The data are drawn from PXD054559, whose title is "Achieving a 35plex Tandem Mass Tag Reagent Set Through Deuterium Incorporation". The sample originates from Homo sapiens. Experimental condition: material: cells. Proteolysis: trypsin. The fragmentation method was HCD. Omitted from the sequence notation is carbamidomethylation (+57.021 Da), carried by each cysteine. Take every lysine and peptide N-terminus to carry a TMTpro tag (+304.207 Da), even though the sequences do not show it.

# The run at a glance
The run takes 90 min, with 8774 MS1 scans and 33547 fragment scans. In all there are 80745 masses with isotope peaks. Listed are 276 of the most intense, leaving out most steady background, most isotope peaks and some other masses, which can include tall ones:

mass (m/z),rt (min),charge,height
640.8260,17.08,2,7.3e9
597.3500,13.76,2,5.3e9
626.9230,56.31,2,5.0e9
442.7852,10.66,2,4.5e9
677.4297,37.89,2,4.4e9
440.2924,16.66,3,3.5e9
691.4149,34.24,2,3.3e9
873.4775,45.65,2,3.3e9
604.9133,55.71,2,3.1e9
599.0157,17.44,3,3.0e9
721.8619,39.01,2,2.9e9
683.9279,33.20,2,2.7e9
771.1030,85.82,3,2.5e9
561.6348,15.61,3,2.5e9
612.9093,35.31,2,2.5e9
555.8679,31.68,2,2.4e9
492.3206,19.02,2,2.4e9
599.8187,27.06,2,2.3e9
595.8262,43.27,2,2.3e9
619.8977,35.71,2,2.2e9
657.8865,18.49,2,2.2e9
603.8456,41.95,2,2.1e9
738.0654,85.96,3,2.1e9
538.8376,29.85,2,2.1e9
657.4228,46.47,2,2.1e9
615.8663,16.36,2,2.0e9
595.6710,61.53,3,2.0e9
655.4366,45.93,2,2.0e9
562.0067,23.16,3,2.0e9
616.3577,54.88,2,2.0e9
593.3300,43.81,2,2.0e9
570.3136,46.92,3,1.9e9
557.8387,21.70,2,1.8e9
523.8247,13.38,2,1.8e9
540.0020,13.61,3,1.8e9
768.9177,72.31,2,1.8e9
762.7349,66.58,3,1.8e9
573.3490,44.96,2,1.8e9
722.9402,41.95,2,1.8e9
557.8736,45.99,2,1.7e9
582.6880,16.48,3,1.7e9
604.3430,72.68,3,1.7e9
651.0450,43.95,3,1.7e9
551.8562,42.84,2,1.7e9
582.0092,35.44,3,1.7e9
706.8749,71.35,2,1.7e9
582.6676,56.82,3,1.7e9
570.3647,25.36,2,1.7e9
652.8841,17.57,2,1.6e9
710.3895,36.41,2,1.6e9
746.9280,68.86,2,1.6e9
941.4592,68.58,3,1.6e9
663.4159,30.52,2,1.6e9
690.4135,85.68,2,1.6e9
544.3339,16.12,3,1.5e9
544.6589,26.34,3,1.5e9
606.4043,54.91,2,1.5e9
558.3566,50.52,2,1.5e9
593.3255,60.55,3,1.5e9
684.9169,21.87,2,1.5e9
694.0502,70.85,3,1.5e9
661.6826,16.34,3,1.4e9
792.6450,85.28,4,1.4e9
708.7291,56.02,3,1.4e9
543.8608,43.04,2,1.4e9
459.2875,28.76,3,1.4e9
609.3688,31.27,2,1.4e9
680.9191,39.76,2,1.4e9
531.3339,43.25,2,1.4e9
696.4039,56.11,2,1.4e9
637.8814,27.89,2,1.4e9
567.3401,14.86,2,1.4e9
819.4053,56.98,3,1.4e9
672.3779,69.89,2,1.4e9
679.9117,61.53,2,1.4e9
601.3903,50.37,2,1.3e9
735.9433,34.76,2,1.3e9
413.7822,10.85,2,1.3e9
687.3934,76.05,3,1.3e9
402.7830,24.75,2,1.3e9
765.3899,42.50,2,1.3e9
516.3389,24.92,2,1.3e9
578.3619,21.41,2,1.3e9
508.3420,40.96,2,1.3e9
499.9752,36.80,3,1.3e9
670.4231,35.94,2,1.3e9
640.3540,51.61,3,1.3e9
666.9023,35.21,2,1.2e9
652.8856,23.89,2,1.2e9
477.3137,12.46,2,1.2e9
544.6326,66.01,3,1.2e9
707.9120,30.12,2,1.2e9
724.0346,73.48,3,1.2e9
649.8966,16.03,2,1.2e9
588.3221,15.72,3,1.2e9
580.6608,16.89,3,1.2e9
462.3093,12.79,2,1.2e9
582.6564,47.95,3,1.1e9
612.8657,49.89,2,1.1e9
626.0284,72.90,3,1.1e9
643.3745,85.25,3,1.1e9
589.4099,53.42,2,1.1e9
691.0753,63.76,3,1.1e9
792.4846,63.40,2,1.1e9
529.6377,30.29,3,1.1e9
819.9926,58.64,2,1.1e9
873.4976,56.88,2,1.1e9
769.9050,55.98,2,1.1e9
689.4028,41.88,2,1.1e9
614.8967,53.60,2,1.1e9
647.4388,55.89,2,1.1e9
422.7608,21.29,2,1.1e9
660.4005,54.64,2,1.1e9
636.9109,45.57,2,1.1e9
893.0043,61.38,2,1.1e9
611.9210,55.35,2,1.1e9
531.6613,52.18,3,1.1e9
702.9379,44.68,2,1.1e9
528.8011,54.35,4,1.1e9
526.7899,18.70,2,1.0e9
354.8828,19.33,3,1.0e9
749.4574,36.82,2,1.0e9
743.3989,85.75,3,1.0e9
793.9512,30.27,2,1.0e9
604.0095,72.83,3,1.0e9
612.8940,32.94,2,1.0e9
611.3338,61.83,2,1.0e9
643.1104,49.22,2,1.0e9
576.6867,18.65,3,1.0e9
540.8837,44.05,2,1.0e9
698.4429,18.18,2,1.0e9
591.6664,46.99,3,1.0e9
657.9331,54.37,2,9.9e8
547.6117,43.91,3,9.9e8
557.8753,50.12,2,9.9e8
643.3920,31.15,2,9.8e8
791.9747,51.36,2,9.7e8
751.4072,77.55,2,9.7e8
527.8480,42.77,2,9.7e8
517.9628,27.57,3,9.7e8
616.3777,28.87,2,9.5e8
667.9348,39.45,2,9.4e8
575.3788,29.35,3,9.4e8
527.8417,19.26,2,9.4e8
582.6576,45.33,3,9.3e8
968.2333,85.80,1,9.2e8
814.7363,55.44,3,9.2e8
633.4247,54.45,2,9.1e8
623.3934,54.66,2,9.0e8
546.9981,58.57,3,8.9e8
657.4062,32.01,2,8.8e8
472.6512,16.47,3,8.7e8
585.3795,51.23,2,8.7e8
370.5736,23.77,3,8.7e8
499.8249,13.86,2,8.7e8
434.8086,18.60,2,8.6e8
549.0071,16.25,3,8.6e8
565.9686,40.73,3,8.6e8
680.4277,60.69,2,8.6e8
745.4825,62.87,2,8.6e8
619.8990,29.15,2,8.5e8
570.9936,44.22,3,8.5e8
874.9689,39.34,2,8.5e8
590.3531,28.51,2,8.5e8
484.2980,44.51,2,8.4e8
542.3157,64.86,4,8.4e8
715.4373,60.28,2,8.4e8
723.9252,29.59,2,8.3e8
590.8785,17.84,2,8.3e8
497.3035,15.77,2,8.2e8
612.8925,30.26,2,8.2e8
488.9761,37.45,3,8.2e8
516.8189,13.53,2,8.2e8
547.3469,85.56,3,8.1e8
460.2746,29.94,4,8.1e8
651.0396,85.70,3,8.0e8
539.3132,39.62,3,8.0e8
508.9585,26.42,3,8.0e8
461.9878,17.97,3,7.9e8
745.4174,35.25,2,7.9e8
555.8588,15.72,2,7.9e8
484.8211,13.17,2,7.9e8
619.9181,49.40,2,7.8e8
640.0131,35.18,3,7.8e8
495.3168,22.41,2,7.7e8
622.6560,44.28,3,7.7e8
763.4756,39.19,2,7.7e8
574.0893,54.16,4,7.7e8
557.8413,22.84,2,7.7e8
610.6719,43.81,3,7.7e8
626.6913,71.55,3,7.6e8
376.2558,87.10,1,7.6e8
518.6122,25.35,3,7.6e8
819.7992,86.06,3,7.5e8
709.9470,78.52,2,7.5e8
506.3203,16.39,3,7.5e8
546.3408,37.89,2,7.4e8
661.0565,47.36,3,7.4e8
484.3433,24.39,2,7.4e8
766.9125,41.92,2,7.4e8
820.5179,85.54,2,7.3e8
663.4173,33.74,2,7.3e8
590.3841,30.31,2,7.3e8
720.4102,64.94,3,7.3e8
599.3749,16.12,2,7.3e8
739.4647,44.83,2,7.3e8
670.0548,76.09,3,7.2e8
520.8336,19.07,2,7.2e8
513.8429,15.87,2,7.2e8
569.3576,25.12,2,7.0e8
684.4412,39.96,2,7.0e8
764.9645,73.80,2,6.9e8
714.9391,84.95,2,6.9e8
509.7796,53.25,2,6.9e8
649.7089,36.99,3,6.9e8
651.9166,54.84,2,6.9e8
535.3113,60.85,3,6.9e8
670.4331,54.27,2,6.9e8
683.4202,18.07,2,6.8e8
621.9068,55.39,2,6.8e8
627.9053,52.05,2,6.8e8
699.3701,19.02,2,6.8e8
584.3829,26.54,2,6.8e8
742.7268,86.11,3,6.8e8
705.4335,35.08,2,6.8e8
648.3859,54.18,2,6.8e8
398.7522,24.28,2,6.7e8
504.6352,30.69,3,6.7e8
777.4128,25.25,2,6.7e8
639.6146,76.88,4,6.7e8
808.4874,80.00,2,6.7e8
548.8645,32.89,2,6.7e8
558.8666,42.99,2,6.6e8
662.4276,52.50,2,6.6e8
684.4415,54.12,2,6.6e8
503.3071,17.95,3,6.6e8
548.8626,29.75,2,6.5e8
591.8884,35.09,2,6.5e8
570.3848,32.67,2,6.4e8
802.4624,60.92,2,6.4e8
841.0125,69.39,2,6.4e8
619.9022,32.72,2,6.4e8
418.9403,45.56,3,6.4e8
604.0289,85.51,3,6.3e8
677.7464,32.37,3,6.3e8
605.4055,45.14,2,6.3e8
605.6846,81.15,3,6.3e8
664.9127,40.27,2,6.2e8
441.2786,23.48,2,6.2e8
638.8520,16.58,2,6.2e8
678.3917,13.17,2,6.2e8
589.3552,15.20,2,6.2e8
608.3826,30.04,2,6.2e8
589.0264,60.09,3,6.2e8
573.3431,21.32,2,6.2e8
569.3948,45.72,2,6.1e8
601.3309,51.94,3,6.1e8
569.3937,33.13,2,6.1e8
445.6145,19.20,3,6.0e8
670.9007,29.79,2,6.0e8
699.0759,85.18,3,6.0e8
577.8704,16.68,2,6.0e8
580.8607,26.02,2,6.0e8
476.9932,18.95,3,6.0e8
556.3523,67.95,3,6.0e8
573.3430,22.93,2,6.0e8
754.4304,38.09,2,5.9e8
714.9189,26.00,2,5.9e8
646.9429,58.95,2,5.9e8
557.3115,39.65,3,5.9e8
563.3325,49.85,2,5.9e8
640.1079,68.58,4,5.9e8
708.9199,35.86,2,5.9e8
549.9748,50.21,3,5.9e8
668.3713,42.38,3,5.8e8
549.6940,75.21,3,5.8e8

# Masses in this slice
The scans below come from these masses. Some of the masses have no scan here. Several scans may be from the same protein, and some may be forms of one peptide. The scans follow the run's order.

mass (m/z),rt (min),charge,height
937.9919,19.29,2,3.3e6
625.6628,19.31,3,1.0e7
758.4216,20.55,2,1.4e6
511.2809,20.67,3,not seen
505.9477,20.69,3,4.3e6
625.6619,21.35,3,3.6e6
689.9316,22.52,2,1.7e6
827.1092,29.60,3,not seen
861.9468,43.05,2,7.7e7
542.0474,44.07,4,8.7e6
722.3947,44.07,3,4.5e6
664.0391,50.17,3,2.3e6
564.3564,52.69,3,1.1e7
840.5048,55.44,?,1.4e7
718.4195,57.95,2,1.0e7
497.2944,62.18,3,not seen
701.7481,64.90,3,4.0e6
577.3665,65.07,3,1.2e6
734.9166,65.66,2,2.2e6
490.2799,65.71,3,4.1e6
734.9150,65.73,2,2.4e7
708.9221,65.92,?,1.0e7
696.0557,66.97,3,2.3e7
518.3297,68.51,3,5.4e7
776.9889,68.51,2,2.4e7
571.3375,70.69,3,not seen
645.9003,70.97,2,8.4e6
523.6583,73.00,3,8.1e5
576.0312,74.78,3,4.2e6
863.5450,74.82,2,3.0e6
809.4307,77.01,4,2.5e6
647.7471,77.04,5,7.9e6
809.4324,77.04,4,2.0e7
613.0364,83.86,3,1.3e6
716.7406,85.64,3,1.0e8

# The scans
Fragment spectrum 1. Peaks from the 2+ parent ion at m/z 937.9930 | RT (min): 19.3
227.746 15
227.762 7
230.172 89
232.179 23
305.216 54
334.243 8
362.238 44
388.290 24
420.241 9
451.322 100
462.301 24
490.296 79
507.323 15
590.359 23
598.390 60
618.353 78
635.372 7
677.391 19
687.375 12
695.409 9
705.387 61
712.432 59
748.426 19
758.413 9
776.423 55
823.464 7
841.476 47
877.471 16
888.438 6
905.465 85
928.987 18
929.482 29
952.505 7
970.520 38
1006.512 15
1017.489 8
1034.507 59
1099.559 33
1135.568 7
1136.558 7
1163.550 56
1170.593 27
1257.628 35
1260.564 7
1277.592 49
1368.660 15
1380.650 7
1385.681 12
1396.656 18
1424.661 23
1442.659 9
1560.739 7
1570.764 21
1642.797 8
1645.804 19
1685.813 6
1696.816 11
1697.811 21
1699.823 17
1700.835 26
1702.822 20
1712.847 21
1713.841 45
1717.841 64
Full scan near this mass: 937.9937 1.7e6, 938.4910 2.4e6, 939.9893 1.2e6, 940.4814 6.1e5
Call: GQQSAEEENFK (confidence 99%)
Fragment ions: {"451.322": "y1 +K", "598.390": "y2 +F", "712.432": "y3 +N", "841.476": "y4 +E", "970.520": "y5 +E", "1099.559": "y6 +E", "1170.593": "y7 +A", "1257.628": "y8 +S", "1385.681": "y9 +Q", "362.238": "b1 +G", "490.296": "b2 +Q", "618.353": "b3 +Q", "705.387": "b4 +S", "776.423": "b5 +A", "905.465": "b6 +E", "1034.507": "b7 +E", "1163.550": "b8 +E", "1277.592": "b9 +N", "1424.661": "b10 +F", "695.409": "y3-NH3", "823.464": "y4-H2O", "952.505": "y5-H2O", "1368.660": "y9-NH3", "687.375": "b4-H2O", "758.413": "b5-H2O", "888.438": "b6-NH3", "1017.489": "b7-NH3", "1260.564": "b9-NH3", "334.243": "a1", "462.301": "a2", "590.359": "a3", "677.391": "a4", "748.426": "a5", "877.471": "a6", "1006.512": "a7", "928.987": "precursor-H2O++", "929.482": "precursor-NH3++", "305.216": "tag ion"}

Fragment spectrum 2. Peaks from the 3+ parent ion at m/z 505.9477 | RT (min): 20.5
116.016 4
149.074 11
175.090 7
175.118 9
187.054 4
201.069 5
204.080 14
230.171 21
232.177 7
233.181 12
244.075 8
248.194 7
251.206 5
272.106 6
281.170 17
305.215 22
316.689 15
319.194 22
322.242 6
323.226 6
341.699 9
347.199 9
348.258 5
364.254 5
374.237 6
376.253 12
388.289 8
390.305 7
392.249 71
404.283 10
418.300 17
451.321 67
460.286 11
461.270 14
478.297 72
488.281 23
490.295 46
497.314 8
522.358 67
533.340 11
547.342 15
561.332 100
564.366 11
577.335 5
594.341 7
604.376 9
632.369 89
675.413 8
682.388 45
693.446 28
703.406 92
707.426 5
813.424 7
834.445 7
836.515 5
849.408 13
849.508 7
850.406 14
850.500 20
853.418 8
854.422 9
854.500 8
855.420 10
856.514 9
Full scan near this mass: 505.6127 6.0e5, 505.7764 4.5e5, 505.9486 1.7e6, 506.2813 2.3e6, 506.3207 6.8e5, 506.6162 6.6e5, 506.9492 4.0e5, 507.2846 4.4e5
Call: ANAAAMCAK (confidence 99%)
Fragment ions: {"451.321": "y1 +K", "522.358": "y2 +A", "682.388": "y3 +C", "341.699": "y3++", "813.424": "y4 +M", "376.253": "b1 +A", "490.295": "b2 +N", "561.332": "b3 +A", "632.369": "b4 +A", "703.406": "b5 +A", "834.445": "b6 +M", "348.258": "a1", "533.340": "a3", "604.376": "a4", "675.413": "a5", "305.215": "tag ion"}

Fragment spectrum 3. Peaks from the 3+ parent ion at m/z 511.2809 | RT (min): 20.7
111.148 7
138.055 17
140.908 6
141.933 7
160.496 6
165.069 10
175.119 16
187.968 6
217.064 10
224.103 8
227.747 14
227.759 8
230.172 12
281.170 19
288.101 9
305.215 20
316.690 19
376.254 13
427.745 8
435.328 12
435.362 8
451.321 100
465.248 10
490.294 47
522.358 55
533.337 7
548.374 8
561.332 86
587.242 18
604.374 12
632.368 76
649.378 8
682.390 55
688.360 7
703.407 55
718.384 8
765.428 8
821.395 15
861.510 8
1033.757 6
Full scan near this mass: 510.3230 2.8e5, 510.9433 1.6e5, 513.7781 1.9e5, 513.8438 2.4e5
Compared with scan 2, this peptide measures about 16.00 Da heavier. Shared peaks include that scan's b1, b2, b3, b4, b5, y1, y2 and y3.
Call: ANAAAM[+15.9949]CAK (confidence 99%)
Fragment ions: {"451.321": "y1 +K", "522.358": "y2 +A", "682.390": "y3 +C", "376.254": "b1 +A", "490.294": "b2 +N", "561.332": "b3 +A", "632.368": "b4 +A", "703.407": "b5 +A", "765.428": "y4-CH4SO", "533.337": "a3", "604.374": "a4", "305.215": "tag ion"}

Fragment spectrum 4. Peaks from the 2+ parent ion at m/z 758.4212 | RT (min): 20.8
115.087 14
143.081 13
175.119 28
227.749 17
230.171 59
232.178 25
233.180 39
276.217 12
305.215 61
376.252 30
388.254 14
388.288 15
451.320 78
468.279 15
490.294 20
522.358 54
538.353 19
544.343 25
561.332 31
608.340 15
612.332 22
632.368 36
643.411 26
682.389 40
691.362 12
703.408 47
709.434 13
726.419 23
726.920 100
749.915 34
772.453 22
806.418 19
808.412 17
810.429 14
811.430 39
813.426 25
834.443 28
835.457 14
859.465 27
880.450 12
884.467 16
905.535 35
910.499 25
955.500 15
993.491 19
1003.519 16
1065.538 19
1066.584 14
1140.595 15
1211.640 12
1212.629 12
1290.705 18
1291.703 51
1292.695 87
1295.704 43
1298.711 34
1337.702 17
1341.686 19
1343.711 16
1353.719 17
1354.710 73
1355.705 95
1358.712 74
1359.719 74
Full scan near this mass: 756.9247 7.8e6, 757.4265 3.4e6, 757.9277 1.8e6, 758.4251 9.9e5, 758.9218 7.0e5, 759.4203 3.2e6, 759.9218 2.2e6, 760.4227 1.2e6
Same neutral mass as scan 2, at another charge and at about the same time. Shared peaks include that scan's b3, b4, b5, b6, y1, y2, y3 and y4.
Call: ANAAAMCAK (confidence 99%)
Fragment ions: {"451.320": "y1 +K", "522.358": "y2 +A", "682.389": "y3 +C", "813.426": "y4 +M", "884.467": "y5 +A", "955.500": "y6 +A", "1140.595": "y8 +NA", "376.252": "b1 +A", "490.294": "b2 +N", "561.332": "b3 +A", "632.368": "b4 +A", "703.408": "b5 +A", "834.443": "b6 +M", "305.215": "tag ion"}

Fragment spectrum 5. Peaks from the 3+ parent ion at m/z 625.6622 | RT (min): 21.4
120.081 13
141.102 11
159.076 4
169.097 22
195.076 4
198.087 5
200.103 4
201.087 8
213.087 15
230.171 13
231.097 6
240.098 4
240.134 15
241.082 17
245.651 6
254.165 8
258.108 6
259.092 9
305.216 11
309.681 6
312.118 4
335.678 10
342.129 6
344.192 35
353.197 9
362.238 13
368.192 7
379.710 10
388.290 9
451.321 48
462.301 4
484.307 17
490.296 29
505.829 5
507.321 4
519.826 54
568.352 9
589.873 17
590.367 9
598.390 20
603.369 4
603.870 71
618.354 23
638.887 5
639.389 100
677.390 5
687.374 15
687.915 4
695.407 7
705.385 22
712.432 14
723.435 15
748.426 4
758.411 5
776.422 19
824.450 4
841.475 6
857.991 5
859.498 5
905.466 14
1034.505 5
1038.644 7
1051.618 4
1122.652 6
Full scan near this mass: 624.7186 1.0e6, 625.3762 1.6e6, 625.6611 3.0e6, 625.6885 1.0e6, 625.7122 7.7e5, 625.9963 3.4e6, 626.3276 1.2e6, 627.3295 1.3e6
The same neutral mass as scan 1, at another charge, but 2 min later. The peaks in common include scan 1's b4, b5, b6, b7, y1, y2, y3 and y4.
Call: GQQSAEEENFK (confidence 99%)
Fragment ions: {"451.321": "y1 +K", "598.390": "y2 +F", "712.432": "y3 +N", "841.475": "y4 +E", "362.238": "b1 +G", "490.296": "b2 +Q", "618.354": "b3 +Q", "705.385": "b4 +S", "776.422": "b5 +A", "905.466": "b6 +E", "1034.505": "b7 +E", "695.407": "y3-NH3", "824.450": "y4-NH3", "687.374": "b4-H2O", "758.411": "b5-H2O", "462.301": "a2", "677.390": "a4", "748.426": "a5", "120.081": "immonium F", "305.216": "tag ion"}

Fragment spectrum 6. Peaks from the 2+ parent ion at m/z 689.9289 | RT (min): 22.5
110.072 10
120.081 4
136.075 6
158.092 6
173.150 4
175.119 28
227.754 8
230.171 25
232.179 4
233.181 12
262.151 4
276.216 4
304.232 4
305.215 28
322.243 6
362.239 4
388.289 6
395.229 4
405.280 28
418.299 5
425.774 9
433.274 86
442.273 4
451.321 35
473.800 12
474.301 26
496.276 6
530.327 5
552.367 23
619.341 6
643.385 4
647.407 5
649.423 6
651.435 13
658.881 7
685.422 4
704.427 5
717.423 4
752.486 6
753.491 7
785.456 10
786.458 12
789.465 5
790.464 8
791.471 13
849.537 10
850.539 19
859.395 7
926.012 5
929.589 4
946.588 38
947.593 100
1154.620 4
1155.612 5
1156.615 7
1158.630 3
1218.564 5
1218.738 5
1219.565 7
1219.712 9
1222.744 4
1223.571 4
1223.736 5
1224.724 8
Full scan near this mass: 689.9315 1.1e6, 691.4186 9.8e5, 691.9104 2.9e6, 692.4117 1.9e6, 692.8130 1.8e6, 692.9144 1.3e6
Call: QPPTVTK (confidence 90%)
Fragment ions: {"451.321": "y1 +K", "552.367": "y2 +T", "651.435": "y3 +V", "752.486": "y4 +T", "849.537": "y5 +P", "946.588": "y6 +P", "473.800": "y6++", "433.274": "b1 +Q", "530.327": "b2 +P", "405.280": "a1", "395.229": "internal-PPTV", "496.276": "internal-PPTVT", "305.215": "tag ion"}

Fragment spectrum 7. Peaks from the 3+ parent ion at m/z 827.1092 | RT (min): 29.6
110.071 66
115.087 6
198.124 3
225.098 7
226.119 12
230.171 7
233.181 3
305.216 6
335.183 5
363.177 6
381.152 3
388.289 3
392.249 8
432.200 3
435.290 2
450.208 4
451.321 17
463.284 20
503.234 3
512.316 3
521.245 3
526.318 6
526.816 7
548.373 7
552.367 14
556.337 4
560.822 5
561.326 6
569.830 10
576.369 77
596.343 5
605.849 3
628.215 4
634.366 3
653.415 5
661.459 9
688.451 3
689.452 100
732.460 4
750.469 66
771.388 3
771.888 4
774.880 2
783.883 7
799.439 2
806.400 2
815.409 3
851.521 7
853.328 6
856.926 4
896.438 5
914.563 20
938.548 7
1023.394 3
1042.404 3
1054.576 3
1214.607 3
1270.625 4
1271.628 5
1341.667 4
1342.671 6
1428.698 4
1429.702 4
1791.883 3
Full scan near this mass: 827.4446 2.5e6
Call: SALIPQHSAGCDSTPTTK (confidence 99%)
Fragment ions: {"451.321": "y1 +K", "552.367": "y2 +T", "653.415": "y3 +T", "750.469": "y4 +P", "851.521": "y5 +T", "938.548": "y6 +S", "1270.625": "y9 +GCD", "1341.667": "y10 +A", "1428.698": "y11 +S", "392.249": "b1 +S", "463.284": "b2 +A", "576.369": "b3 +L", "689.452": "b4 +I", "914.563": "b6 +PQ", "526.318": "b7++ +H", "569.830": "b8++ +S", "771.388": "b12++", "732.460": "y4-H2O", "560.822": "b8-H2O++", "596.343": "b9-H2O++", "806.400": "b13-NH3++", "435.290": "a2", "548.373": "a3", "661.459": "a4", "198.124": "internal-PQ-CO", "225.098": "internal-HS", "226.119": "internal-PQ", "363.177": "internal-PQH", "450.208": "internal-PQHS", "521.245": "internal-PQHSA", "110.071": "immonium H", "305.216": "tag ion", "526.816": "b7++ isotope", "561.326": "b8-H2O++ isotope", "771.888": "b12++ isotope", "1271.628": "y9 isotope", "1342.671": "y10 isotope", "1429.702": "y11 isotope"}

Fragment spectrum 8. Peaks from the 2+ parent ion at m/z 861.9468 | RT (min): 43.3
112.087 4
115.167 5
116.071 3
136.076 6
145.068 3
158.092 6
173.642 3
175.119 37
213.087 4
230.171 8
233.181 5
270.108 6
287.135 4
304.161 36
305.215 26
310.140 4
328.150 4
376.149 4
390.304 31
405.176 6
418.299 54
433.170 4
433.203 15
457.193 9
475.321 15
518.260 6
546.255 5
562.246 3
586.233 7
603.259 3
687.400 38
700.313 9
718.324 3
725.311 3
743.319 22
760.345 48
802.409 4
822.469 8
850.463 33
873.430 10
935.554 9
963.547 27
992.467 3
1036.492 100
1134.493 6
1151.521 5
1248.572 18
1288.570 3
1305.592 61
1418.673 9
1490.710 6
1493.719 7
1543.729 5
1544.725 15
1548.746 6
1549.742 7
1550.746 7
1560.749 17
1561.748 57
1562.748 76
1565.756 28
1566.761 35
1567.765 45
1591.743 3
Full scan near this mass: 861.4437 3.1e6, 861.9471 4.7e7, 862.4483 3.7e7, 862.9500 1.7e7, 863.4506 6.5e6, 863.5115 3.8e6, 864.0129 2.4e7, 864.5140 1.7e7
Call: IGPDYIPTEEER (confidence 99%)
Fragment ions: {"175.119": "y1 +R", "304.161": "y2 +E", "433.203": "y3 +E", "562.246": "y4 +E", "760.345": "y6 +PT", "873.430": "y7 +I", "1036.492": "y8 +Y", "1151.521": "y9 +D", "1248.572": "y10 +P", "1305.592": "y11 +G", "418.299": "b1 +I", "475.321": "b2 +G", "687.400": "b4 +PD", "850.463": "b5 +Y", "963.547": "b6 +I", "158.092": "y1-NH3", "287.135": "y2-NH3", "743.319": "y6-NH3", "1134.493": "y9-NH3", "1288.570": "y11-NH3", "390.304": "a1", "822.469": "a5", "935.554": "a6", "213.087": "internal-PD", "270.108": "internal-GPD", "310.140": "internal-PTE-H2O", "328.150": "internal-PTE", "376.149": "internal-PDY", "433.170": "internal-GPDY", "457.193": "internal-PTEE", "586.233": "internal-PTEEE", "112.087": "immonium R-NH3", "136.076": "immonium Y", "305.215": "tag ion"}

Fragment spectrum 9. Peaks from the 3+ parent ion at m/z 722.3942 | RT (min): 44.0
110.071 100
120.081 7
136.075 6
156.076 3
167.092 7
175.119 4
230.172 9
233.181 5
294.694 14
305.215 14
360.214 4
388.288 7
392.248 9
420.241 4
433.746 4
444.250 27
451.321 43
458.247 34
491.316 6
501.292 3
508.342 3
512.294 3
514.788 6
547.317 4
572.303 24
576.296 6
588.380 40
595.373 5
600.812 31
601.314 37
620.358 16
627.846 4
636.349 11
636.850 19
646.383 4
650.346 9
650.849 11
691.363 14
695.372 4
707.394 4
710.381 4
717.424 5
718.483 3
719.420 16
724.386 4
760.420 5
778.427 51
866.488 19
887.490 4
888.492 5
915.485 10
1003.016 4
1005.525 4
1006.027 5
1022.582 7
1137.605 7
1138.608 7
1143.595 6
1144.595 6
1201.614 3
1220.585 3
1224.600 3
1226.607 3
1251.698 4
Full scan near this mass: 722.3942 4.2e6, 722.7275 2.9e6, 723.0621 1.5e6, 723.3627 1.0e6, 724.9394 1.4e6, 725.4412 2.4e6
Call: SVETGHLDGVFMHK (confidence 99%)
Fragment ions: {"451.321": "y1 +K", "588.380": "y2 +H", "294.694": "y2++", "719.420": "y3 +M", "360.214": "y3++", "866.488": "y4 +F", "433.746": "y4++", "1022.582": "y6 +GV", "1137.605": "y7 +D", "392.248": "b1 +S", "491.316": "b2 +V", "620.358": "b3 +E", "778.427": "b5 +TG", "915.485": "b6 +H", "458.247": "b6++", "514.788": "b7++ +L", "1143.595": "b8 +D", "572.303": "b8++", "600.812": "b9++ +G", "650.346": "b10++ +V", "760.420": "b5-H2O", "887.490": "a6", "110.071": "immonium H", "120.081": "immonium F", "305.215": "tag ion", "601.314": "b9++ isotope", "650.849": "b10++ isotope", "1138.608": "y7 isotope", "1144.595": "b8 isotope"}

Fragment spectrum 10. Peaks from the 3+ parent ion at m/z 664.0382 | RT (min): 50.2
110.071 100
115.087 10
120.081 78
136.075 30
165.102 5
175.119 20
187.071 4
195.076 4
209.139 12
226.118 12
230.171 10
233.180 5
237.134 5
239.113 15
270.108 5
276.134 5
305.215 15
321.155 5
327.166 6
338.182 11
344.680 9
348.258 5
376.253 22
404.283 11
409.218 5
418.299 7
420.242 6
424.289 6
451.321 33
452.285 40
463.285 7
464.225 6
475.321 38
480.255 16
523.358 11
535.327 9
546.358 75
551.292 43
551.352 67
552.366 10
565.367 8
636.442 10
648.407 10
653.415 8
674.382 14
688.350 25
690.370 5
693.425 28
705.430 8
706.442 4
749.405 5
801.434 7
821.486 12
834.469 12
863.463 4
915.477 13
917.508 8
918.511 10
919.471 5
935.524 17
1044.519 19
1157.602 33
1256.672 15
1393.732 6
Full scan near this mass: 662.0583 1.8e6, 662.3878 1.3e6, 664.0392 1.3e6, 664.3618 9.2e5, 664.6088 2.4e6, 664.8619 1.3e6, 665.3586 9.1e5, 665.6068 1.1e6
Call: VMLGETVSSETTK (confidence 90%)
Fragment ions: {"451.321": "y1 +K", "552.366": "y2 +T", "653.415": "y3 +T", "404.283": "b1 +V", "535.327": "b2 +M", "648.407": "b3 +L", "705.430": "b4 +G", "834.469": "b5 +E", "935.524": "b6 +T", "917.508": "b6-H2O", "305.215": "tag ion"}

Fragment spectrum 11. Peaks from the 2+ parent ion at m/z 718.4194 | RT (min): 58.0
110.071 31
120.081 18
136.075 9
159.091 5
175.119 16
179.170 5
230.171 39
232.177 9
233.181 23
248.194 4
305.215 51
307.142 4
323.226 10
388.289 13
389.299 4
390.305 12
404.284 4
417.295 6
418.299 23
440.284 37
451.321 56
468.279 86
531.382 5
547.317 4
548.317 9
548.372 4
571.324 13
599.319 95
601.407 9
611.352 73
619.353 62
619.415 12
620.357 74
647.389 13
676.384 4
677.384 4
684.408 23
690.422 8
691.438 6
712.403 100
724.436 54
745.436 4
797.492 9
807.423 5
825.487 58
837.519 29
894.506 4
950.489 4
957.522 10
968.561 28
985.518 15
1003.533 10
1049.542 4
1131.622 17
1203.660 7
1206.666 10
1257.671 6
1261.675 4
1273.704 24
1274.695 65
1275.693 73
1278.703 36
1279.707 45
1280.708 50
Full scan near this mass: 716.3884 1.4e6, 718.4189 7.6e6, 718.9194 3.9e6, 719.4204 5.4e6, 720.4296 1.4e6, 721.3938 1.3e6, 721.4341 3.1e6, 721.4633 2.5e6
Call: LSGEAMGVVLR (confidence 60%); alternatively anything else (confidence 40%)
Fragment ions: {"175.119": "y1 +R", "745.436": "y7", "418.299": "b1 +L", "950.489": "b7", "1049.542": "b8 +V", "390.305": "a1", "305.215": "tag ion"}

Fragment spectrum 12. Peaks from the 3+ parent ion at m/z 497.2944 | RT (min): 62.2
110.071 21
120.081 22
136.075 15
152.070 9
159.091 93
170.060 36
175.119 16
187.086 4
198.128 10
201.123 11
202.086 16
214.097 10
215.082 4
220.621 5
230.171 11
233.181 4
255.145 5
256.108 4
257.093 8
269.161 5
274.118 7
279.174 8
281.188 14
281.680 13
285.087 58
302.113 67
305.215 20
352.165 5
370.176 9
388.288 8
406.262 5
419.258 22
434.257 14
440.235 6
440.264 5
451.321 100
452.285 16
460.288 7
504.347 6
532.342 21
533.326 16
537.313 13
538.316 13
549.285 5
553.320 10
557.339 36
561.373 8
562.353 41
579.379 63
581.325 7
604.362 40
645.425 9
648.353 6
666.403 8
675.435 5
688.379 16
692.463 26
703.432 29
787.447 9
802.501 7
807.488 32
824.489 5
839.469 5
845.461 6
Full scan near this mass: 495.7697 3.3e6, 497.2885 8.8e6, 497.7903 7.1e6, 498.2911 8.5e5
Call: EVAVVMPTLAR (confidence 99%)
Fragment ions: {"175.119": "y1 +R", "460.288": "y4 +TLA", "557.339": "y5 +P", "279.174": "y5++", "688.379": "y6 +M", "787.447": "y7 +V", "434.257": "b1 +E", "533.326": "b2 +V", "604.362": "b3 +A", "703.432": "b4 +V", "802.501": "b5 +V", "406.262": "a1", "675.435": "a4", "305.215": "tag ion"}

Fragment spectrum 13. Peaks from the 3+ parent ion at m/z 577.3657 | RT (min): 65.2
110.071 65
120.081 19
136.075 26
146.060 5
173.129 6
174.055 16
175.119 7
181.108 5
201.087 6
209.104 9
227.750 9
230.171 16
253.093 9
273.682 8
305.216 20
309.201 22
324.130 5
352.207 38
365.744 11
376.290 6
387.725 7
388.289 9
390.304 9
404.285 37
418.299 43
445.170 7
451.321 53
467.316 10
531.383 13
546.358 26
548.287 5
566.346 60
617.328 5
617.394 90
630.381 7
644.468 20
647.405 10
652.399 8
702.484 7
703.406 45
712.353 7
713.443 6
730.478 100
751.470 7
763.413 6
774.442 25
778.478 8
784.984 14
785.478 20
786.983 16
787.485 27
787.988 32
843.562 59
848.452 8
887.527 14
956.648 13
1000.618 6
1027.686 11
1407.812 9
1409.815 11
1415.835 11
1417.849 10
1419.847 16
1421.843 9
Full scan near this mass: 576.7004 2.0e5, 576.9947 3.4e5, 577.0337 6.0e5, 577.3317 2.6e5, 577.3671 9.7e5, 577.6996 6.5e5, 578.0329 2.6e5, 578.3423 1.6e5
Call: IQALLLAHDK (confidence 99%)
Fragment ions: {"451.321": "y1 +K", "566.346": "y2 +D", "703.406": "y3 +H", "352.207": "y3++", "774.442": "y4 +A", "387.725": "y4++", "887.527": "y5 +L", "1000.618": "y6 +L", "418.299": "b1 +I", "546.358": "b2 +Q", "617.394": "b3 +A", "730.478": "b4 +L", "843.562": "b5 +L", "956.648": "b6 +L", "1027.686": "b7 +A", "390.304": "a1", "702.484": "a4", "181.108": "internal-AH-CO", "209.104": "internal-AH", "253.093": "internal-HD", "324.130": "internal-AHD", "110.071": "immonium H", "305.216": "tag ion"}

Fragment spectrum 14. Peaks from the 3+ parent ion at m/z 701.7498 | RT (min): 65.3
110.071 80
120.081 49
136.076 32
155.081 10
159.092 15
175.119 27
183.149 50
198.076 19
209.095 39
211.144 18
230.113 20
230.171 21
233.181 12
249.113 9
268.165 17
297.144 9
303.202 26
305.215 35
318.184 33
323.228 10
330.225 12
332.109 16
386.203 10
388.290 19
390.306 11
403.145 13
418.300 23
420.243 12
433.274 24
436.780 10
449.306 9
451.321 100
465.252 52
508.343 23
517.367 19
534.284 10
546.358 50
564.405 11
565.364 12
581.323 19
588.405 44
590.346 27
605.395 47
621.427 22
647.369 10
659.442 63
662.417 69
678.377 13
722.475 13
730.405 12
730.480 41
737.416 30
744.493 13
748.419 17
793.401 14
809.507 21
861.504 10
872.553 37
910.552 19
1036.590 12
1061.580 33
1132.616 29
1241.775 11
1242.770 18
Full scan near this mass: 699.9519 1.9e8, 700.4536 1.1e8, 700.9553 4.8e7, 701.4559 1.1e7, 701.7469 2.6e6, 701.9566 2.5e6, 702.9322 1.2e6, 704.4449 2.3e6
Call: QLIATDDAVPLGPGK (confidence 99%)
Fragment ions: {"451.321": "y1 +K", "508.343": "y2 +G", "605.395": "y3 +P", "303.202": "y3++", "662.417": "y4 +G", "872.553": "y6 +PL", "436.780": "y6++", "433.274": "b1 +Q", "546.358": "b2 +L", "659.442": "b3 +I", "730.480": "b4 +A", "1061.580": "b7 +TDD", "1132.616": "b8 +A", "678.377": "y11-H2O++", "268.165": "internal-AVP", "332.109": "internal-TDD", "403.145": "internal-ATDD", "305.215": "tag ion"}

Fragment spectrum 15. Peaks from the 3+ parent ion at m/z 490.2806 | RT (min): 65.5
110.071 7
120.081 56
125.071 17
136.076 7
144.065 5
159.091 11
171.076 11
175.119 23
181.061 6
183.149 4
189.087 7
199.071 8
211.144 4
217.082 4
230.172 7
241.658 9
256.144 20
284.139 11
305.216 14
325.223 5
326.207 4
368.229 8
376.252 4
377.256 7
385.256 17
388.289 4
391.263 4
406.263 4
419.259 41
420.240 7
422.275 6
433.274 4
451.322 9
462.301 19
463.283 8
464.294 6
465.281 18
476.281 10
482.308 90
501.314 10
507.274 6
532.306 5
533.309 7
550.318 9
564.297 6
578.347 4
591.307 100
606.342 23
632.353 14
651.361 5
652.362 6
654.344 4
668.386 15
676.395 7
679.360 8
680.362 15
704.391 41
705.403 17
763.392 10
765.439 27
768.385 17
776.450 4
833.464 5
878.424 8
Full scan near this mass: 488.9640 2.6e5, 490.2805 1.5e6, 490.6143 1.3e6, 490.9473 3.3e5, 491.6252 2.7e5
Call: NGDLPWPPLR (confidence 99%)
Fragment ions: {"175.119": "y1 +R", "385.256": "y3 +PL", "482.308": "y4 +P", "241.658": "y4++", "668.386": "y5 +W", "765.439": "y6 +P", "419.259": "b1 +N", "476.281": "b2 +G", "591.307": "b3 +D", "704.391": "b4 +L", "368.229": "y3-NH3", "465.281": "y4-NH3", "651.361": "y5-NH3", "391.263": "a1", "676.395": "a4", "183.149": "internal-LP-CO", "211.144": "internal-LP", "256.144": "internal-PW-CO", "284.139": "internal-PW", "159.091": "immonium W", "305.216": "tag ion"}

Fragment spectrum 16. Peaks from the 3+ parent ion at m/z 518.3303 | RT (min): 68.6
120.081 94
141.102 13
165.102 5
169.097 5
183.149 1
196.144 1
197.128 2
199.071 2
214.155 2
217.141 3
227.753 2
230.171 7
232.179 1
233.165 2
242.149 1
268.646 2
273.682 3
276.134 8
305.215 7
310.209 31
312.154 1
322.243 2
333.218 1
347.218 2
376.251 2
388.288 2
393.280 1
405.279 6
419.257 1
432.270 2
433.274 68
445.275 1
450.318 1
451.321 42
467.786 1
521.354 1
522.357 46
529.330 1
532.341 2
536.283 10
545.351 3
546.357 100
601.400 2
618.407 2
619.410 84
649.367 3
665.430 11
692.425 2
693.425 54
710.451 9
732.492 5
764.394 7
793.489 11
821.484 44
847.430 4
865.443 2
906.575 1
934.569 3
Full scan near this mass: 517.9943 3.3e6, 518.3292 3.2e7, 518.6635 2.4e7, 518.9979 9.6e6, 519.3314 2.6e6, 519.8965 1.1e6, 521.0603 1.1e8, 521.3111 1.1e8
Call: QLFQLPAK (confidence 99%)
Fragment ions: {"451.321": "y1 +K", "522.357": "y2 +A", "619.410": "y3 +P", "310.209": "y3++", "732.492": "y4 +L", "433.274": "b1 +Q", "546.357": "b2 +L", "693.425": "b3 +F", "821.484": "b4 +Q", "934.569": "b5 +L", "601.400": "y3-H2O", "529.330": "b2-NH3", "405.279": "a1", "665.430": "a3", "793.489": "a4", "906.575": "a5", "141.102": "internal-PA-CO", "169.097": "internal-PA", "214.155": "internal-QL-CO", "242.149": "internal-QL", "276.134": "internal-FQ", "120.081": "immonium F", "305.215": "tag ion"}

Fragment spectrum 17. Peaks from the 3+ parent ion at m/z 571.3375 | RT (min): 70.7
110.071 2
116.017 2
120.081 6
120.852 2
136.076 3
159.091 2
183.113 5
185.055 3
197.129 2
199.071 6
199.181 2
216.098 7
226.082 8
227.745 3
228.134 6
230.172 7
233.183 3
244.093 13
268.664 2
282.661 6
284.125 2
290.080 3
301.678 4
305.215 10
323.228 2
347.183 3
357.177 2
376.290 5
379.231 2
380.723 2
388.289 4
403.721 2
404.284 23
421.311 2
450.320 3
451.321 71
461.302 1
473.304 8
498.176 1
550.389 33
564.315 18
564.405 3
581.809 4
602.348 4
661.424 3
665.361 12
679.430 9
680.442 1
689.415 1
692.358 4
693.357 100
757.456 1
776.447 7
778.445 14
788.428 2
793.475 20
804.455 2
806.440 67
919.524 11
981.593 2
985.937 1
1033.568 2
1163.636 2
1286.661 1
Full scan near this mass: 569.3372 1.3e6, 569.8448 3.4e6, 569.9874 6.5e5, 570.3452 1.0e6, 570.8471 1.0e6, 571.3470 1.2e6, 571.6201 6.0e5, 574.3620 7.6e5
Call: VCELINEVK (confidence 99%)
Fragment ions: {"451.321": "y1 +K", "550.389": "y2 +V", "679.430": "y3 +E", "793.475": "y4 +N", "404.284": "b1 +V", "564.315": "b2 +C", "693.357": "b3 +E", "806.440": "b4 +L", "919.524": "b5 +I", "1033.568": "b6 +N", "661.424": "y3-H2O", "776.447": "y4-NH3", "788.428": "b4-H2O", "376.290": "a1", "665.361": "a3", "778.445": "a4", "216.098": "internal-NE-CO", "226.082": "internal-NE-H2O", "228.134": "internal-IN", "244.093": "internal-NE", "290.080": "internal-CE", "357.177": "internal-INE", "305.215": "tag ion"}

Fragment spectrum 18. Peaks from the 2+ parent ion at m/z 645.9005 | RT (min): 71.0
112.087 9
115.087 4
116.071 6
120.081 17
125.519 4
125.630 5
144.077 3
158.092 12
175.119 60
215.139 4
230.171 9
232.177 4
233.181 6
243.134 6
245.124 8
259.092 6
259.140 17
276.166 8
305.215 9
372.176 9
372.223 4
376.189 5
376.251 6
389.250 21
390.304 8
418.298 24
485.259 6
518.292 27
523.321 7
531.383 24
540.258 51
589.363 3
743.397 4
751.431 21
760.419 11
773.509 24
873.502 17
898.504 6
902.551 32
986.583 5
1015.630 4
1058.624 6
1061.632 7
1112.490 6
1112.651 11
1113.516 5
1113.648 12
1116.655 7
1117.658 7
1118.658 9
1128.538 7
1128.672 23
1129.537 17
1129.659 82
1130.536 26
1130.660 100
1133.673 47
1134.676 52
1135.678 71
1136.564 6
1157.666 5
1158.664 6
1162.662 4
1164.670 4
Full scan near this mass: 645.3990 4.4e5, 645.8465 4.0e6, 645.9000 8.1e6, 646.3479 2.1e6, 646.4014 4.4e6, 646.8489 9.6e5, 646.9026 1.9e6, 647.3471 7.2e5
Call: LILEEITR (confidence 99%)
Fragment ions: {"175.119": "y1 +R", "276.166": "y2 +T", "389.250": "y3 +I", "518.292": "y4 +E", "760.419": "y6 +LE", "873.502": "y7 +I", "418.298": "b1 +L", "531.383": "b2 +I", "773.509": "b4 +LE", "902.551": "b5 +E", "1015.630": "b6 +I", "158.092": "y1-NH3", "259.140": "y2-NH3", "372.223": "y3-NH3", "743.397": "y6-NH3", "390.304": "a1", "372.176": "internal-LEE", "485.259": "internal-ILEE", "112.087": "immonium R-NH3", "305.215": "tag ion"}

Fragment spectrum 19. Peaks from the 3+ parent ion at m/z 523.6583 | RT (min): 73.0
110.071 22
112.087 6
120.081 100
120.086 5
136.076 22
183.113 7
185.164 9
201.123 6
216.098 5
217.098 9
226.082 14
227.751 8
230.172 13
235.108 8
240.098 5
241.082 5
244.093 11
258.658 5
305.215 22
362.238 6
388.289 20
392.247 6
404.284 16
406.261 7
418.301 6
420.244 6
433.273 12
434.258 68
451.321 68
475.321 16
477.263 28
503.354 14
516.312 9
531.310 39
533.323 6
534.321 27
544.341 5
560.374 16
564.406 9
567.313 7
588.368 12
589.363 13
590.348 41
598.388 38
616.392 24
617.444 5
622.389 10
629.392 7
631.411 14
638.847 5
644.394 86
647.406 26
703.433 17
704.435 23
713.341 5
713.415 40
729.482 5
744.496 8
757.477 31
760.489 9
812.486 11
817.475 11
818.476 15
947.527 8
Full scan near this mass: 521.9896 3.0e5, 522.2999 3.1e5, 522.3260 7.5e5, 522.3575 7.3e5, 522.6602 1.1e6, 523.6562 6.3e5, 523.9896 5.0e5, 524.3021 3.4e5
Call: EPILVDFK (confidence 99%)
Fragment ions: {"451.321": "y1 +K", "598.388": "y2 +F", "713.415": "y3 +D", "812.486": "y4 +V", "434.258": "b1 +E", "531.310": "b2 +P", "644.394": "b3 +I", "757.477": "b4 +L", "406.261": "a1", "729.482": "a4", "120.081": "immonium F", "305.215": "tag ion"}

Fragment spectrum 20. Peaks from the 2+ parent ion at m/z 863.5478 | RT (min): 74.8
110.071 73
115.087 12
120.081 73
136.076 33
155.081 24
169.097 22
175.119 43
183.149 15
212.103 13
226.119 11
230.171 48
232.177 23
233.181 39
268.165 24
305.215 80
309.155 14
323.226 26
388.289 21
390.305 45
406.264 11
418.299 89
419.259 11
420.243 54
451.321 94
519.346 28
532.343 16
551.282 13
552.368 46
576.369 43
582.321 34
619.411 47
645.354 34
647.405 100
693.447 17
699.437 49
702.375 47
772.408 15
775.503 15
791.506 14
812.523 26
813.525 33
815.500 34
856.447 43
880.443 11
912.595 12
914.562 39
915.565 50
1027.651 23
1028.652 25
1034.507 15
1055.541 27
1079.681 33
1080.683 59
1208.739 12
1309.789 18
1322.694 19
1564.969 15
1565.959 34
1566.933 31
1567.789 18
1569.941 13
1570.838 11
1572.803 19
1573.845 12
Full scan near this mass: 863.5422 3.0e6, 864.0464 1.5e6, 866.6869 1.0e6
Call: ITGAPAVIFTK (confidence 90%)
Fragment ions: {"451.321": "y1 +K", "552.368": "y2 +T", "699.437": "y3 +F", "812.523": "y4 +I", "1079.681": "y7 +PAV", "418.299": "b1 +I", "519.346": "b2 +T", "576.369": "b3 +G", "647.405": "b4 +A", "815.500": "b6 +PA", "914.562": "b7 +V", "1027.651": "b8 +I", "390.305": "a1", "619.411": "a4", "226.119": "internal-GAP", "268.165": "internal-PAV", "120.081": "immonium F", "305.215": "tag ion", "1028.652": "b8 isotope"}

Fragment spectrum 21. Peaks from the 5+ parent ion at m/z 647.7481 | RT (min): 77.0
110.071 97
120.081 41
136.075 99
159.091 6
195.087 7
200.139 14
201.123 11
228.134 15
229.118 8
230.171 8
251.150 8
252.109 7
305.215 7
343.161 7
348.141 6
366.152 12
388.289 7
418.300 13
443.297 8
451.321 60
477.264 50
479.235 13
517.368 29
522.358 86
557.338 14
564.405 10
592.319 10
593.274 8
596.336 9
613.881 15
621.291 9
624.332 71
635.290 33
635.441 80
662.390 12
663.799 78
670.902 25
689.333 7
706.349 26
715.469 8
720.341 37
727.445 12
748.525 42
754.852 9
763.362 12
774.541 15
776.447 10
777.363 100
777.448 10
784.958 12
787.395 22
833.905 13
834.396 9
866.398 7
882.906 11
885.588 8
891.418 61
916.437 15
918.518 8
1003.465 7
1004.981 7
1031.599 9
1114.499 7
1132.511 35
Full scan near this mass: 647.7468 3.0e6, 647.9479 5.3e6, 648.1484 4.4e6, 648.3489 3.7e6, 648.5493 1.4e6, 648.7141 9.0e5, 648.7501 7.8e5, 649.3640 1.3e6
Call: GDFYESEHGINIDLNINNHLIAK (confidence 99%)
Fragment ions: {"451.321": "y1 +K", "522.358": "y2 +A", "635.441": "y3 +I", "748.525": "y4 +L", "885.588": "y5 +H", "443.297": "y5++", "557.338": "y7++ +NN", "613.881": "y8++ +I", "670.902": "y9++ +N", "727.445": "y10++ +L", "784.958": "y11++ +D", "477.264": "b2 +GD", "624.332": "b3 +F", "787.395": "b4 +Y", "916.437": "b5 +E", "1003.465": "b6 +S", "1132.511": "b7 +E", "635.290": "b8++ +H", "663.799": "b9++ +G", "720.341": "b10++ +I", "777.363": "b11++ +N", "833.905": "b12++ +I", "891.418": "b13++ +D", "1004.981": "b15++ +LN", "662.390": "y9-NH3++", "776.447": "y11-NH3++", "1114.499": "b7-H2O", "882.906": "b13-NH3++", "596.336": "a3", "195.087": "internal-HG", "200.139": "internal-IN-CO", "201.123": "internal-ID-CO", "228.134": "internal-IN", "229.118": "internal-ID", "251.150": "internal-HL", "252.109": "internal-NH", "343.161": "internal-NID", "366.152": "internal-NNH", "479.235": "internal-INNH", "110.071": "immonium H", "120.081": "immonium F", "136.075": "immonium Y", "305.215": "tag ion"}

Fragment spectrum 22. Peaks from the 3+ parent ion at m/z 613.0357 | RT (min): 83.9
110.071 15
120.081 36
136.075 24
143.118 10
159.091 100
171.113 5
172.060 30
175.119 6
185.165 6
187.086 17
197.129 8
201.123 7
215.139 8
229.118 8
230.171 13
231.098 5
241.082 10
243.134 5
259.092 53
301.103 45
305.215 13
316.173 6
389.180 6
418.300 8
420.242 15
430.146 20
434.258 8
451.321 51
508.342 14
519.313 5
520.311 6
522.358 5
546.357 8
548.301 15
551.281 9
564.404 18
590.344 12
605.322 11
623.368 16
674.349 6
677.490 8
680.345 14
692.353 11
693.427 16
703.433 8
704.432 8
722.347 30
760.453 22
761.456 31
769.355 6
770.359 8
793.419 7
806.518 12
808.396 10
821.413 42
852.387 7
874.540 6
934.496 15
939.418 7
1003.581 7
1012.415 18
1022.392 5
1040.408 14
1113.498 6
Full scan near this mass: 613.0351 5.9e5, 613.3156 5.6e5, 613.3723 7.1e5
Call: VDAIGLELVDGK (confidence 90%)
Fragment ions: {"451.321": "y1 +K", "508.342": "y2 +G", "623.368": "y3 +D", "519.313": "b2 +VD", "590.344": "b3 +A", "703.433": "b4 +I", "760.453": "b5 +G", "704.432": "y4-H2O", "305.215": "tag ion"}

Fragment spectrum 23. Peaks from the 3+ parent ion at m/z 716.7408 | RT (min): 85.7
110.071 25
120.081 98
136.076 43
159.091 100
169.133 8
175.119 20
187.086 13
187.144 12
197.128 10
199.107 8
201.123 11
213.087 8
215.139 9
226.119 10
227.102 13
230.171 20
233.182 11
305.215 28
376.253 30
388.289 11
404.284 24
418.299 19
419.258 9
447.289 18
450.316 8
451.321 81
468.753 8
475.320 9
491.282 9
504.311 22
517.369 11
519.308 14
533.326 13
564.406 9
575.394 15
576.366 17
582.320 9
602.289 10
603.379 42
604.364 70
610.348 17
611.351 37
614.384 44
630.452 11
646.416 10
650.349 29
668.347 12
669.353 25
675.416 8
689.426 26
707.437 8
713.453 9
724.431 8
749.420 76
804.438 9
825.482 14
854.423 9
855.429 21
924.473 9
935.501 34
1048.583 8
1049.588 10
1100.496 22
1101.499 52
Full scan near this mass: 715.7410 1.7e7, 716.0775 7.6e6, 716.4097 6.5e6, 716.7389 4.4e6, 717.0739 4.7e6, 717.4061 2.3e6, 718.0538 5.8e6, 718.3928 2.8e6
Call: VDMVWIVGGSSVYK (confidence 99%)
Fragment ions: {"451.321": "y1 +K", "614.384": "y2 +Y", "713.453": "y3 +V", "404.284": "b1 +V", "519.308": "b2 +D", "650.349": "b3 +M", "749.420": "b4 +V", "935.501": "b5 +W", "1048.583": "b6 +I", "136.076": "immonium Y", "159.091": "immonium W", "305.215": "tag ion", "1049.588": "b6 isotope"}

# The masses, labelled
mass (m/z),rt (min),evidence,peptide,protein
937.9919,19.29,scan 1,GQQSAEEENFK,MORF4L2
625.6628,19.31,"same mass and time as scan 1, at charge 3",GQQSAEEENFK,MORF4L2
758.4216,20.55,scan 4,ANAAAMCAK,SON
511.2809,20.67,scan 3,ANAAAM[+15.9949]CAK,SON
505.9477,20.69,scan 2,ANAAAMCAK,SON
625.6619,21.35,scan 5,GQQSAEEENFK,MORF4L2
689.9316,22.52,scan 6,QPPTVTK,EMSY
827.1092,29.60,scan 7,SALIPQHSAGCDSTPTTK,TAF2
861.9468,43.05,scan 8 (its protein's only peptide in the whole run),IGPDYIPTEEER,OCIAD1 (rests on one peptide)
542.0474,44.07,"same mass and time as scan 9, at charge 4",SVETGHLDGVFMHK,MAP4K4 (or a close relative)
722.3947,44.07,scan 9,SVETGHLDGVFMHK,MAP4K4 (or a close relative)
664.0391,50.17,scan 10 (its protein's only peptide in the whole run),VMLGETVSSETTK,UBE3D (rests on one peptide)
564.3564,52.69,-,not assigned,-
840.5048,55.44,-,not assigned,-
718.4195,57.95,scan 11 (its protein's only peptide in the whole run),LSGEAMGVVLR (uncertain),"LRP5, if the peptide is right (rests on one peptide)"
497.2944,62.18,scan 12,EVAVVMPTLAR,C6orf132
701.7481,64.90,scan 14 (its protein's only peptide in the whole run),QLIATDDAVPLGPGK,BLTP2 (rests on one peptide)
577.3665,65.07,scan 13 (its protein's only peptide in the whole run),IQALLLAHDK,PALS1 (rests on one peptide)
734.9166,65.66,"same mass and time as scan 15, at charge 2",NGDLPWPPLR,DHFR
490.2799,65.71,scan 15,NGDLPWPPLR,DHFR
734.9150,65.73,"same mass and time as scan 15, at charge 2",NGDLPWPPLR,DHFR
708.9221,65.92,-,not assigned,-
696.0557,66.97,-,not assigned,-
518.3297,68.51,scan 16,QLFQLPAK,MORF4L2
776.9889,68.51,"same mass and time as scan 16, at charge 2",QLFQLPAK,MORF4L2
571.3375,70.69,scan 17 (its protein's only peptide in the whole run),VCELINEVK,ZNF618 (rests on one peptide)
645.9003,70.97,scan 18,LILEEITR,TAF2
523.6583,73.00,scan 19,EPILVDFK,SON
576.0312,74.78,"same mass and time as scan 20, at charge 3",ITGAPAVIFTK,VPS13B
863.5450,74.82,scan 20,ITGAPAVIFTK,VPS13B
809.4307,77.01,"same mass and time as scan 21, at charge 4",GDFYESEHGINIDLNINNHLIAK,SON
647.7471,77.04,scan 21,GDFYESEHGINIDLNINNHLIAK,SON
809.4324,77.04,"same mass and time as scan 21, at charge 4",GDFYESEHGINIDLNINNHLIAK,SON
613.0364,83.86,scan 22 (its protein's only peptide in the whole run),VDAIGLELVDGK,LAMA1 (rests on one peptide)
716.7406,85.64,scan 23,VDMVWIVGGSSVYK,DHFR

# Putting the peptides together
- Scans 1, 5 and 16: 2 peptides of Mortality factor 4-like protein 2 (MORF4L2, Q15014). These scans cover residues 12-22 and 145-152 of its 288 residues.
- Scans 2, 3, 4, 19 and 21: 3 peptides of Protein SON (SON, P18583). These scans cover residues 1521-1543, 2064-2072 and 2333-2340 of its 2426 residues.
- Scans 7 and 18: 2 peptides of Transcription initiation factor TFIID subunit 2 (TAF2, Q6P1X5). These scans cover residues 828-835 and 1083-1100 of its 1199 residues.
- Scans 15 and 23: 2 peptides of Dihydrofolate reductase (DHFR, P00374). These scans cover residues 20-29 and 110-123 of its 187 residues.